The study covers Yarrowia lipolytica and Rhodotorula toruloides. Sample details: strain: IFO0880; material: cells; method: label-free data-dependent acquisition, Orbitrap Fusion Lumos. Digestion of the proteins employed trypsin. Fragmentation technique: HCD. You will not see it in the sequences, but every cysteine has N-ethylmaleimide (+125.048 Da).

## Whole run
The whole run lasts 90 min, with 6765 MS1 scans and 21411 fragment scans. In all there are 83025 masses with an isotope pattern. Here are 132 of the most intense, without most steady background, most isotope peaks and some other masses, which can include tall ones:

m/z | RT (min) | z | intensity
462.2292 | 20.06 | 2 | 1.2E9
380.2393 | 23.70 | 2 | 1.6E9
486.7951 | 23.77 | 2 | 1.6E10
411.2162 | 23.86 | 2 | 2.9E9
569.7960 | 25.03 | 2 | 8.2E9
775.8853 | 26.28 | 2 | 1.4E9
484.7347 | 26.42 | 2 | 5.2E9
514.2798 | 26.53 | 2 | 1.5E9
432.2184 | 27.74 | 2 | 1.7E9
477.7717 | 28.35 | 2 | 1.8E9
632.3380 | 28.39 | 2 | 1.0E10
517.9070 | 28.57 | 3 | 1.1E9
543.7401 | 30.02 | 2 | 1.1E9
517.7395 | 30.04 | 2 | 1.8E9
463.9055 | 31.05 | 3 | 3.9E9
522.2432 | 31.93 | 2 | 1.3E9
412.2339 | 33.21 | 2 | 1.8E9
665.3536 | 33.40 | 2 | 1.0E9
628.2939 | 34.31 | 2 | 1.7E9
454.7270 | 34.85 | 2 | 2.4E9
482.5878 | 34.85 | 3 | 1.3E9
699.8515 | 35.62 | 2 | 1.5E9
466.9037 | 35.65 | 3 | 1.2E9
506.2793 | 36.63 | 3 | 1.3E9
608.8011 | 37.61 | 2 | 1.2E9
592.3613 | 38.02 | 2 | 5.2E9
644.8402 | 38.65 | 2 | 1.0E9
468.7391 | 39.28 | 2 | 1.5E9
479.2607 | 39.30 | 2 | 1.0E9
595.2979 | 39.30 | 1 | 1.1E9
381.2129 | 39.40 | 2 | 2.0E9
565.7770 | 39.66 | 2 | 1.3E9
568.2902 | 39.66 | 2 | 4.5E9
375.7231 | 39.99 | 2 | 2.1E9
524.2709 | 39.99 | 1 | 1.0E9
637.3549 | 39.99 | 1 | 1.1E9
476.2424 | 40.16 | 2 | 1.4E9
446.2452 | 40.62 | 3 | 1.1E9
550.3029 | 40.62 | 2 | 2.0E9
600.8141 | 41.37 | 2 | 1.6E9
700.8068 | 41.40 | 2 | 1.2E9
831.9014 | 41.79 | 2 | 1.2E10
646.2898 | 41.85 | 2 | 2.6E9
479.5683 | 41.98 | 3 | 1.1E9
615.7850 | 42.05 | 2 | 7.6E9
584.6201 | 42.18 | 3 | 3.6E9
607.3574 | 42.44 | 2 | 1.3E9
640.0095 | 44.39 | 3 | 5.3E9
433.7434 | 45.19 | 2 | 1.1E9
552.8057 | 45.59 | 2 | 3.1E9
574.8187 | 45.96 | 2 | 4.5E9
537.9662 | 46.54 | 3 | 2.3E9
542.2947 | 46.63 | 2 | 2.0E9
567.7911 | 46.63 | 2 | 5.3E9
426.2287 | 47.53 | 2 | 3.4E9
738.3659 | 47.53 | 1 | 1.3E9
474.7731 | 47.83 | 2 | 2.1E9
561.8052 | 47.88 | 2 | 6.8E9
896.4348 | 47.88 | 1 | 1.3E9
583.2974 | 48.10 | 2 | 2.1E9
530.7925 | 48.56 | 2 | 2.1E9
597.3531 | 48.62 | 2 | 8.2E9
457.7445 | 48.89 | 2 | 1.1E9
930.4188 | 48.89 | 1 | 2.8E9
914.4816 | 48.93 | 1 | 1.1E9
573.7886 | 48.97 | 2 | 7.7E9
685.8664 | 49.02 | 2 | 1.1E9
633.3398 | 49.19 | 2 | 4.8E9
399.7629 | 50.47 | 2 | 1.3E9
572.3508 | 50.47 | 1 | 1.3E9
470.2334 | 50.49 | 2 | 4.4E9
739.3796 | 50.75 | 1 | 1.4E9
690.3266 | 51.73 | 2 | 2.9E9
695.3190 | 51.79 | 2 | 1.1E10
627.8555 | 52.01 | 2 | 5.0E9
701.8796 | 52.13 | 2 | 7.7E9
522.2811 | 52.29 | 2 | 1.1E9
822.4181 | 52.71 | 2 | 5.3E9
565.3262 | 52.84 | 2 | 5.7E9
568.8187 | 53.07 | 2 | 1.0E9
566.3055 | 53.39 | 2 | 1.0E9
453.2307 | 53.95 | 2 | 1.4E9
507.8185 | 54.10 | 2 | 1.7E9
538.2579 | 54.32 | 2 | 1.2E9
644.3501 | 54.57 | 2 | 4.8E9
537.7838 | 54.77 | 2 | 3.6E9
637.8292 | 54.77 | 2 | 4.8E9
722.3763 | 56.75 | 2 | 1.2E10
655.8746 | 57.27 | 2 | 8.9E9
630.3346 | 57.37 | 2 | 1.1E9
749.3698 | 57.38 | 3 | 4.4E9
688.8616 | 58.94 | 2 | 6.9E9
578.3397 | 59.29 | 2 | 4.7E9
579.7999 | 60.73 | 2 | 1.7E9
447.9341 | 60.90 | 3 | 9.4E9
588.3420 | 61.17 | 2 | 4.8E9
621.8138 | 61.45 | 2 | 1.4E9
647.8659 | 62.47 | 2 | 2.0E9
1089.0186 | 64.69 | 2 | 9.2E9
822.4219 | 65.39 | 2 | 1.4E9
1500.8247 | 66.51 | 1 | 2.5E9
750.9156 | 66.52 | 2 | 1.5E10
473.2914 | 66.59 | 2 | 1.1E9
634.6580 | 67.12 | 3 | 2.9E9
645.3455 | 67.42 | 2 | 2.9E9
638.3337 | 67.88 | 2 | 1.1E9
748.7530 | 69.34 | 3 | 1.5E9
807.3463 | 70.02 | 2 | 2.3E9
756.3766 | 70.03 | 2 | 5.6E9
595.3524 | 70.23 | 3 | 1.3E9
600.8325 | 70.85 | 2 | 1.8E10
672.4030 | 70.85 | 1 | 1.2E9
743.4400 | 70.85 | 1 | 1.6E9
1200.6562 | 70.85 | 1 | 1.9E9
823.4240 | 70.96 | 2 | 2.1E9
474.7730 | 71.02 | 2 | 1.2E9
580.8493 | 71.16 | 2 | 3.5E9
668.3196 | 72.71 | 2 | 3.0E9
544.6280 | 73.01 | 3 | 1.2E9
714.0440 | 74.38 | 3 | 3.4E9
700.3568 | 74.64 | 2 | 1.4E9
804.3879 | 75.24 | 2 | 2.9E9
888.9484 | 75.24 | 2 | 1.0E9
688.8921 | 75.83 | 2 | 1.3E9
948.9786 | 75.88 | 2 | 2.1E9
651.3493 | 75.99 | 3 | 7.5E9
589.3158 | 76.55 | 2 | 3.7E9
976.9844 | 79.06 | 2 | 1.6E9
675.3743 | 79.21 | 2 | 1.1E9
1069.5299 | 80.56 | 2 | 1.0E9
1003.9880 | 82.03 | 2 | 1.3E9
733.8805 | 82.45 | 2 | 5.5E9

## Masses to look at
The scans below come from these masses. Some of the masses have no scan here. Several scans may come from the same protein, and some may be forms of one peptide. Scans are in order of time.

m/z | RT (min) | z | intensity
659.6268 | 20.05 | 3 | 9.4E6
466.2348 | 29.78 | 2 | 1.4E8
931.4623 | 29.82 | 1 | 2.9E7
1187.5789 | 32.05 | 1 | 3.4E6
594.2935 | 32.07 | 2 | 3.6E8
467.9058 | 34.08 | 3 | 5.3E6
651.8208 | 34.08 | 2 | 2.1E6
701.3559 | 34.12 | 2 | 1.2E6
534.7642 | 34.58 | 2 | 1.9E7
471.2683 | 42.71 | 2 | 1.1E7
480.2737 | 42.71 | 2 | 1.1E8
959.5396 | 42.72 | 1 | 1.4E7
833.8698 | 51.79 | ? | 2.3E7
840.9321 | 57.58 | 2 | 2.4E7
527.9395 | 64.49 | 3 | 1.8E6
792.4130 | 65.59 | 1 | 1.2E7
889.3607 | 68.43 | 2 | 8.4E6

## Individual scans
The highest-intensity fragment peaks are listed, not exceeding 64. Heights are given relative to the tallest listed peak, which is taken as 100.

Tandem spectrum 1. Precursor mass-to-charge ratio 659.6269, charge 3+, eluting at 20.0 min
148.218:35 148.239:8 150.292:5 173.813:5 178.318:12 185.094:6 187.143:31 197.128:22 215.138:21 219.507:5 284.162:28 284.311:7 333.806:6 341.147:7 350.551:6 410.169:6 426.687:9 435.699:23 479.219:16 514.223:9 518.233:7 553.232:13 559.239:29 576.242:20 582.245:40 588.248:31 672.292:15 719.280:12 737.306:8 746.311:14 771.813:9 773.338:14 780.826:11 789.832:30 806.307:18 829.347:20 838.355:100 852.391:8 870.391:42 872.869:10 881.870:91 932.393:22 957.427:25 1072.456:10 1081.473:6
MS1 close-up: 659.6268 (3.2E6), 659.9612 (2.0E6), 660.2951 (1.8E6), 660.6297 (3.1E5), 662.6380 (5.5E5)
Ions assigned:
mz,ion
514.223,y4
672.292,y6 +SA
773.338,y7 +T
870.391,y8 +P
435.699,y8^2+
957.427,y9 +S
479.219,y9^2+
1072.456,y10 +D
746.311,y15^2+
789.832,y16^2+ +S
838.355,y17^2+ +P
559.239,y17^3+
881.870,y18^2+ +S
588.248,y18^3+
932.393,y19^2+ +T
215.138,b2 +LT
852.391,y8-18
737.306,y15-18^2+
780.826,y16-18^2+
829.347,y17-18^2+
872.869,y18-18^2+
197.128,b2-18
284.162,b3-18
187.143,a2
185.094,int(SP)
Top hit: LTSPSSSSSADSPTSADDHK
Conf.: 99%
Protein: GATA-type domain-containing protein (AAT19DRAFT_12931, A0A2T0AD33)

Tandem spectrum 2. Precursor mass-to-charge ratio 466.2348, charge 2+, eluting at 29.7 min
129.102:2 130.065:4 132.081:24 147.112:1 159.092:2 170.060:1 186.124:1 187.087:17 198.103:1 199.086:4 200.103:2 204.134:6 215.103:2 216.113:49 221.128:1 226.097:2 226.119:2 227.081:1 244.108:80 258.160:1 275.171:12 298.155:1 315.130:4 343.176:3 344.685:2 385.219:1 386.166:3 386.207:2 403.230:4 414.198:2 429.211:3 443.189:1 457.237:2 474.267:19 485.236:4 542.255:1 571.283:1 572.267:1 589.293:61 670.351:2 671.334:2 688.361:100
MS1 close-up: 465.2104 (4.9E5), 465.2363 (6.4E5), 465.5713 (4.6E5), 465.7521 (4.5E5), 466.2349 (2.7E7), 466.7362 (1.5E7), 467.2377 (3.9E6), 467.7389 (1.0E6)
Ions assigned:
mz,ion
147.112,y1 +K
204.134,y2 +G
275.171,y3 +A
403.230,y4 +Q
474.267,y5 +A
589.293,y6 +D
688.361,y7 +V
344.685,y7^2+
244.108,b2 +GW
343.176,b3 +V
129.102,y1-18
186.124,y2-18
385.219,y4-18
386.207,y4-17
571.283,y6-18
572.267,y6-17
670.351,y7-18
671.334,y7-17
429.211,y8-17^2+
226.097,b2-18
216.113,a2
200.103,int(AQ)
215.103,int(VD)
315.130,int(DAQ)
386.166,int(DAQA)
414.198,int(VDAQ)
159.092,immonium W
Top hit: GWVDAQAGK
Conf.: 99%
Protein: MICOS complex subunit (FGENESH: predicted gene_13.162, A0A0K3CTC8)

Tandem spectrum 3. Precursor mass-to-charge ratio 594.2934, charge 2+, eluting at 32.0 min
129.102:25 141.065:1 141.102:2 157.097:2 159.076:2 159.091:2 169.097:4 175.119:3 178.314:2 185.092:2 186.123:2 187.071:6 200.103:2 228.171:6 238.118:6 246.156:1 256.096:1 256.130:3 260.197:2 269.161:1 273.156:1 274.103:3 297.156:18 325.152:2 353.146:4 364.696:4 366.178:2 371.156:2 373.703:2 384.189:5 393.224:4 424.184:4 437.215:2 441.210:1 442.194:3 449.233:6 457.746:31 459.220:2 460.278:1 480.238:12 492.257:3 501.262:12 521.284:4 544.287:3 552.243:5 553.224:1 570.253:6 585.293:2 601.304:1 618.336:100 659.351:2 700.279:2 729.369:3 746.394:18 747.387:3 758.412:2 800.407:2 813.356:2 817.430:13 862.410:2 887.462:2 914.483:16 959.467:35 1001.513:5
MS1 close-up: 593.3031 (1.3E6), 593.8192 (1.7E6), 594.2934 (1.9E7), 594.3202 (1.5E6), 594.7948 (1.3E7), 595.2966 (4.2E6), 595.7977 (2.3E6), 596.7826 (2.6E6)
Ions assigned:
mz,ion
175.119,y1 +R
246.156,y2 +A
393.224,y3 +F
521.284,y5 +GA
618.336,y6 +P
746.394,y7 +Q
373.703,y7^2+
817.430,y8 +A
914.483,y9 +P
457.746,y9^2+
1001.513,y10 +S
501.262,y10^2+
187.071,b2 +AD
274.103,b3 +S
371.156,b4 +P
442.194,b5 +A
570.253,b6 +Q
601.304,y6-17
729.369,y7-17
800.407,y8-17
449.233,y9-17^2+
492.257,y10-18^2+
256.096,b3-18
353.146,b4-18
424.184,b5-18
552.243,b6-18
553.224,b6-17
159.076,a2
585.293,precursor-18^2+
141.102,int(PA-28)
157.097,int(SP-28)
169.097,int(PA)
185.092,int(SP)
200.103,int(AQ)
238.118,int(SPA-18)
256.130,int(SPA)
297.156,int(PAQ)
384.189,int(SPAQ)
Top hit: ADSPAQPGAFAR
Conf.: 99%
Protein: MICOS complex subunit (FGENESH: predicted gene_13.162, A0A0K3CTC8)

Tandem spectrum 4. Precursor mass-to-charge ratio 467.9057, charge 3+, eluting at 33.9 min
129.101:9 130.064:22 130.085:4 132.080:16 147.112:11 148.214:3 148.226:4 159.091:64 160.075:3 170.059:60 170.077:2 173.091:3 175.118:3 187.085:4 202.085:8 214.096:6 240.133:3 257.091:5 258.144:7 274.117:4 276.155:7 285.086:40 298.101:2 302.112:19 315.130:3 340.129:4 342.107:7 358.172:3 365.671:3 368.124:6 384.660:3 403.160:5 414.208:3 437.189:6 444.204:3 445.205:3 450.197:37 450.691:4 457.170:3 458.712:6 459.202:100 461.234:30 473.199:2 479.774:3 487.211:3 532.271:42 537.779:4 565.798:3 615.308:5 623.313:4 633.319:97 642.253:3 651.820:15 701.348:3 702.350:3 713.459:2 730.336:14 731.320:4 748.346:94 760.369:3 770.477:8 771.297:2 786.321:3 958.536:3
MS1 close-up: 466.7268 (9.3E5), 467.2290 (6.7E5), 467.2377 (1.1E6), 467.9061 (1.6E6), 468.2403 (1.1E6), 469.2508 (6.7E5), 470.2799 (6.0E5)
Ions assigned:
mz,ion
147.112,y1 +K
713.459,y6
770.477,y7 +G
958.536,y9 +GM
479.774,y9^2+
565.798,y11^2+ +GD
623.313,y12^2+ +D
651.820,y13^2+ +G
786.321,b9
130.085,y1-17
129.101,a2
Top hit: VGDGDGMGPEIVKK
Conf.: 90%
Protein: Cyclin-dependent kinase 1 (AAT19DRAFT_11854, A0A2S9ZVS8)

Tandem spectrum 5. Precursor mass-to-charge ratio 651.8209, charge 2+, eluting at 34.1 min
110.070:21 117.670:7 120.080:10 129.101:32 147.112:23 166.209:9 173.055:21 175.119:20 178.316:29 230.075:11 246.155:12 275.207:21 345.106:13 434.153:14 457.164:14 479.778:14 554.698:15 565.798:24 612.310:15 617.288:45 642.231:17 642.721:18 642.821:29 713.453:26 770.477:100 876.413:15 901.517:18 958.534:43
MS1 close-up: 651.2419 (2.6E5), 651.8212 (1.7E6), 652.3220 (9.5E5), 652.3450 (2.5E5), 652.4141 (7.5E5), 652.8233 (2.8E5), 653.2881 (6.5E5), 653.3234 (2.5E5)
Compared with scan 4, this peptide measures about 99.07 Da lighter. The two peak together, so the shorter may have broken off the longer in the ion source. Shared peaks include that scan's y1, y6, y7, y9, y9^2+ and y11^2+.
Ions assigned:
mz,ion
147.112,y1 +K
275.207,y2 +K
713.453,y6
770.477,y7 +G
901.517,y8 +M
958.534,y9 +G
479.778,y9^2+
565.798,y11^2+ +GD
173.055,b2 +GD
230.075,b3 +G
345.106,b4 +D
129.101,y1-18
642.821,precursor-18^2+
Top hit: GDGDGMGPEIVKK
Conf.: 99%
Protein: Cyclin-dependent kinase 1 (AAT19DRAFT_11854, A0A2S9ZVS8)

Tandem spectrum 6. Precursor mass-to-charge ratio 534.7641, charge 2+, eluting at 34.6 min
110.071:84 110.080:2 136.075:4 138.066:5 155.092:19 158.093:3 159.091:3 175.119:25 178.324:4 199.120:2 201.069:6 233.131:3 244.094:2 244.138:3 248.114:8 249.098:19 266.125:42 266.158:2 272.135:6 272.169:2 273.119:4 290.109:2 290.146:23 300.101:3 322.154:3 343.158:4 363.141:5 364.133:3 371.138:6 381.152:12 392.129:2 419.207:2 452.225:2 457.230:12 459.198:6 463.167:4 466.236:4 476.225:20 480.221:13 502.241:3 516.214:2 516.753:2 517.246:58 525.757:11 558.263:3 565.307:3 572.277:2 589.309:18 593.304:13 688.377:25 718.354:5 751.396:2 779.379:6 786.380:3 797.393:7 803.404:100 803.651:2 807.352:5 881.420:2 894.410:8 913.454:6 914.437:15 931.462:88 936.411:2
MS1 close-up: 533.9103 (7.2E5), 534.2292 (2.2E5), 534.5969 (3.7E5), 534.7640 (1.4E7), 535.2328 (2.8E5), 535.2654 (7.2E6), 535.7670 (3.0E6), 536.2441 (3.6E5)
Ions assigned:
mz,ion
175.119,y1 +R
290.146,y2 +D
476.225,y3 +W
589.309,y4 +I
688.377,y5 +V
803.404,y6 +D
931.462,y7 +Q
466.236,y7^2+
266.125,b2 +HQ
381.152,b3 +D
480.221,b4 +V
593.304,b5 +I
779.379,b6 +W
894.410,b7 +D
158.093,y1-17
272.135,y2-18
273.119,y2-17
459.198,y3-17
572.277,y4-17
786.380,y6-17
913.454,y7-18
914.437,y7-17
457.230,y7-18^2+
248.114,b2-18
249.098,b2-17
363.141,b3-18
452.225,a4
565.307,a5
525.757,precursor-18^2+
244.094,int(QD)
110.071,immonium H
159.091,immonium W
Top hit: HQDVIWDR
Conf.: 99%
Protein: NADH dehydrogenase [ubiquinone] 1 alpha subcomplex subunit 4 (FGENESH: predicted gene_2.501, A0A0K3CE64)

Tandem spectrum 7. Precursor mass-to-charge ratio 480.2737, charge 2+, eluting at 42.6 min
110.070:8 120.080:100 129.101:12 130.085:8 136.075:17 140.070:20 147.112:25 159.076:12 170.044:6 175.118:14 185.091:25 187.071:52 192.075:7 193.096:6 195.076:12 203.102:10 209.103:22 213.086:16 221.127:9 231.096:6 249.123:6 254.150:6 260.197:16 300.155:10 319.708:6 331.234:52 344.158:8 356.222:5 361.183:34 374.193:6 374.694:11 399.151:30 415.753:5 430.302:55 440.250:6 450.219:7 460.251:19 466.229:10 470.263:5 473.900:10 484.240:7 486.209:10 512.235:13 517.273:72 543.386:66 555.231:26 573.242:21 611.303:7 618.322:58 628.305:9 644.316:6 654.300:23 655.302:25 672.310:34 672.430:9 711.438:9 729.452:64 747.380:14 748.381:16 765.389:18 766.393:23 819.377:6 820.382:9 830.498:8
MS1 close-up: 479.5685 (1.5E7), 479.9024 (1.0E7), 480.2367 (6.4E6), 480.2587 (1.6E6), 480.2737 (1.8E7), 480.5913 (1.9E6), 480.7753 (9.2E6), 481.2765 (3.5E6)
Ions assigned:
mz,ion
147.112,y1 +K
260.197,y2 +L
331.234,y3 +A
430.302,y4 +V
543.386,y5 +I
672.430,y6 +E
729.452,y7 +G
830.498,y8 +T
415.753,y8^2+
231.096,b2 +ET
129.101,y1-18
130.085,y1-17
711.438,y7-18
356.222,y7-18^2+
213.086,b2-18
399.151,b4-18
512.235,b5-18
611.303,b6-18
203.102,a2
300.155,int(GEI)
Top hit: ETGEIVALK
Conf.: 99%
Protein: Cyclin-dependent kinase 1 (AAT19DRAFT_11854, A0A2S9ZVS8)
Probable second peptide in the scan: AHGGYSVFTGVGER, 3+, precursor 479.57. Ions: y1 175.118, b2 209.103, y3 361.183, y4 460.251, b5 486.209, y5 517.273, b6 573.242, y6 618.322, b7 672.310, y7 765.389, b8 819.377

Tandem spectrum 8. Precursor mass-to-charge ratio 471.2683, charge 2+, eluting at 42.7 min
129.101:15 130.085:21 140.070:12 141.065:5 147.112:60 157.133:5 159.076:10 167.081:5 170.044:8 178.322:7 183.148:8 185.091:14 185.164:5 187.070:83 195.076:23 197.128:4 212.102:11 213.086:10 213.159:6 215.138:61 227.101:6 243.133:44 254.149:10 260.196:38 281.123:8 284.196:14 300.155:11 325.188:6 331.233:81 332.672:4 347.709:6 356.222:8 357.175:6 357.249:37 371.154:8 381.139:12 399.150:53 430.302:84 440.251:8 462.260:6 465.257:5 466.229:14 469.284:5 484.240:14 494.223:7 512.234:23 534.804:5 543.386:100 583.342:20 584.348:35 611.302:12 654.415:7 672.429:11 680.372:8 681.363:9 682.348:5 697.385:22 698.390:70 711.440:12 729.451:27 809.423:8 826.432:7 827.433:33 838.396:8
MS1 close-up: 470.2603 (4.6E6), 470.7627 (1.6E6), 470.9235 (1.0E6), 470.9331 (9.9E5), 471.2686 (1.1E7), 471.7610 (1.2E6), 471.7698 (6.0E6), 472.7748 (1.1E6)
Against scan 7, the neutral mass is about 18.01 Da lighter. Recurring here: scan 7's y1, y2, y3, y4, y5, y6 and y7. Shifted by that mass: scan 7's b2 to 213.086.
Ions assigned:
mz,ion
147.112,y1 +K
260.196,y2 +L
331.233,y3 +A
430.302,y4 +V
543.386,y5 +I
672.429,y6 +E
729.451,y7 +G
213.086,b2 +ET(-h2o)
399.150,b4 +GE
512.234,b5 +I
611.302,b6 +V
129.101,y1-18
130.085,y1-17
654.415,y6-18
711.440,y7-18
356.222,y7-18^2+
195.076,b2-18
381.139,b4-18
494.223,b5-18
185.091,a2
371.154,a4
484.240,a5
462.260,precursor-18^2+
141.065,int(T(-h2o)G)
159.076,int(GE-28)
185.164,int(IV-28)
187.070,int(GE)
213.159,int(IV)
215.138,int(EI-28)
243.133,int(EI)
284.196,int(IVA)
300.155,int(GEI)
Top hit: ET(-h2o)GEIVALK
Conf.: 60%
Alternative assignments: E(-h2o)TGEIVALK - 25%
Protein: Cyclin-dependent kinase 1 (AAT19DRAFT_11854, A0A2S9ZVS8)

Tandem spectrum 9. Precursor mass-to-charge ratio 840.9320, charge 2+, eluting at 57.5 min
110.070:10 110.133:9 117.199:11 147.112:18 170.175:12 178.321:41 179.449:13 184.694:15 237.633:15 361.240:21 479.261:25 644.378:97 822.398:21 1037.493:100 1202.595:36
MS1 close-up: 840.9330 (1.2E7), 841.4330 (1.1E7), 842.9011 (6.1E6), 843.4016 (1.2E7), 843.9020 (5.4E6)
Ions assigned:
mz,ion
147.112,y1 +K
361.240,y3 +TI
644.378,y5 +PW
1202.595,y11
479.261,b5
1037.493,b11
Top hit: PPVANPSSATDPWTIK
Conf.: 85%
Alternative assignments: another sequence or form - 15%
Protein: Succinate dehydrogenase assembly factor 2, mitochondrial (FGENESH: predicted gene_2.167, A0A0K3C913)

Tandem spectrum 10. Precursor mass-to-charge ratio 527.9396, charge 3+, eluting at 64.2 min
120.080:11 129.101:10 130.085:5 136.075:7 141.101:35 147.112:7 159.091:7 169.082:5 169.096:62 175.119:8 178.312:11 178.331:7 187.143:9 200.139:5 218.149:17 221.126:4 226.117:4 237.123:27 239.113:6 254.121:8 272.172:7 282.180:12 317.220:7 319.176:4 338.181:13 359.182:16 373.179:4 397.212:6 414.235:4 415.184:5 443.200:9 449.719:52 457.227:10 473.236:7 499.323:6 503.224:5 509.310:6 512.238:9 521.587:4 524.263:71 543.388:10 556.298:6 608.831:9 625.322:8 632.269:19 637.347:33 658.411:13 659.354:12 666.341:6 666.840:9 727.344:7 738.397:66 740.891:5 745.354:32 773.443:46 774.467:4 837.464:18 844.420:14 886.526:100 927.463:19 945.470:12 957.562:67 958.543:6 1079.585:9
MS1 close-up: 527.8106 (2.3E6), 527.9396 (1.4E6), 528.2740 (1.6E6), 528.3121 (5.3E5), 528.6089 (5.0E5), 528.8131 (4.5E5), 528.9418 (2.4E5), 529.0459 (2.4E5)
Ions assigned:
mz,ion
175.119,y1 +R
338.181,y2 +Y
524.263,y3 +W
637.347,y4 +L
319.176,y4^2+
738.397,y5 +T
837.464,y6 +V
1079.585,y8 +EI
608.831,y9^2+ +H
659.354,y10^2+ +T
740.891,y11^2+ +Y
503.224,b4
632.269,b5 +E
745.354,b6 +I
373.179,b6^2+
844.420,b7 +V
945.470,b8 +T
473.236,b8^2+
254.121,y3-17^2+
727.344,b6-18
927.463,b8-18
237.123,a2
239.113,int(TH)
136.075,immonium Y
159.091,immonium W
Top hit: TYTHEIVTLWYR
Conf.: 99%
Protein: Cyclin-dependent kinase 1 (AAT19DRAFT_11854, A0A2S9ZVS8)

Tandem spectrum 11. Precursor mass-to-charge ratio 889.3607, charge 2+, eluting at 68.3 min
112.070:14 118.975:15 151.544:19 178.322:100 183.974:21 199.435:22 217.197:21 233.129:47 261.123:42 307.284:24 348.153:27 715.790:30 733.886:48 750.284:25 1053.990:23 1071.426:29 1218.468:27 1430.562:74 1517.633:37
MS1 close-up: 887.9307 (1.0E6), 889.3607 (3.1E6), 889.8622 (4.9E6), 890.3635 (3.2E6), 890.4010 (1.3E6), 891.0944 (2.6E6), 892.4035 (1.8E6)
Ions assigned:
mz,ion
1071.426,y7
1218.468,y8 +F
1430.562,y10 +PD
715.790,y10^2+
261.123,b2 +PY
348.153,b3 +S
750.284,y11-18^2+
233.129,a2
Top hit: PYSPDFNEDYCFR
Conf.: 90%
Protein: FGENESH: predicted gene_9.364 protein (FGENESH: predicted gene_9.364, A0A0K3CKD7)

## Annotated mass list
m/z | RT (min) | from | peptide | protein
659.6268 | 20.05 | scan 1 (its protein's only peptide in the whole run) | LTSPSSSSSADSPTSADDHK | GATA-type domain-containing protein (A0A2T0AD33) (rests on one peptide)
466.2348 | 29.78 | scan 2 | GWVDAQAGK | MICOS complex subunit (A0A0K3CTC8)
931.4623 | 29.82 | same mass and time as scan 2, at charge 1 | GWVDAQAGK | MICOS complex subunit (A0A0K3CTC8)
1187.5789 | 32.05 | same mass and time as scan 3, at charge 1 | ADSPAQPGAFAR | MICOS complex subunit (A0A0K3CTC8)
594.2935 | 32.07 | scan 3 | ADSPAQPGAFAR | MICOS complex subunit (A0A0K3CTC8)
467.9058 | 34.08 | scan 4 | VGDGDGMGPEIVKK | Cyclin-dependent kinase 1 (A0A2S9ZVS8)
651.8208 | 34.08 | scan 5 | GDGDGMGPEIVKK | Cyclin-dependent kinase 1 (A0A2S9ZVS8)
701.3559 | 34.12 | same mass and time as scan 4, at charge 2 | VGDGDGMGPEIVKK | Cyclin-dependent kinase 1 (A0A2S9ZVS8)
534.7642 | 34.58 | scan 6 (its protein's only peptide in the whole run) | HQDVIWDR | NADH dehydrogenase [ubiquinone] 1 alpha subcomplex subunit 4 (A0A0K3CE64) (rests on one peptide)
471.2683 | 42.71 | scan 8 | ET(-h2o)GEIVALK (site uncertain) | Cyclin-dependent kinase 1 (A0A2S9ZVS8)
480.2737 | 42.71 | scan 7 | ETGEIVALK | Cyclin-dependent kinase 1 (A0A2S9ZVS8)
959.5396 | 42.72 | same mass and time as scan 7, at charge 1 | ETGEIVALK | Cyclin-dependent kinase 1 (A0A2S9ZVS8)
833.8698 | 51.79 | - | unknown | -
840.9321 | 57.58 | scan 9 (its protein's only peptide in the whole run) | PPVANPSSATDPWTIK | Succinate dehydrogenase assembly factor 2, mitochondrial (A0A0K3C913) (rests on one peptide)
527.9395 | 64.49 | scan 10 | TYTHEIVTLWYR | Cyclin-dependent kinase 1 (A0A2S9ZVS8)
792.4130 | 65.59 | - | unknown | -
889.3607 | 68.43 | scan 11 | PYSPDFNEDYCFR | FGENESH: predicted gene_9.364 protein (A0A0K3CKD7)

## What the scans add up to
- Scans 2 and 3: 2 peptides of MICOS complex subunit (FGENESH: predicted gene_13.162, A0A0K3CTC8). These scans cover residues 28-39 and 182-190 of its 204 residues.
- Scans 4, 5, 7, 8 and 10: 4 peptides of Cyclin-dependent kinase 1 (AAT19DRAFT_11854, A0A2S9ZVS8). These scans cover residues 27-35, 96-109 and 161-172 of its 296 residues.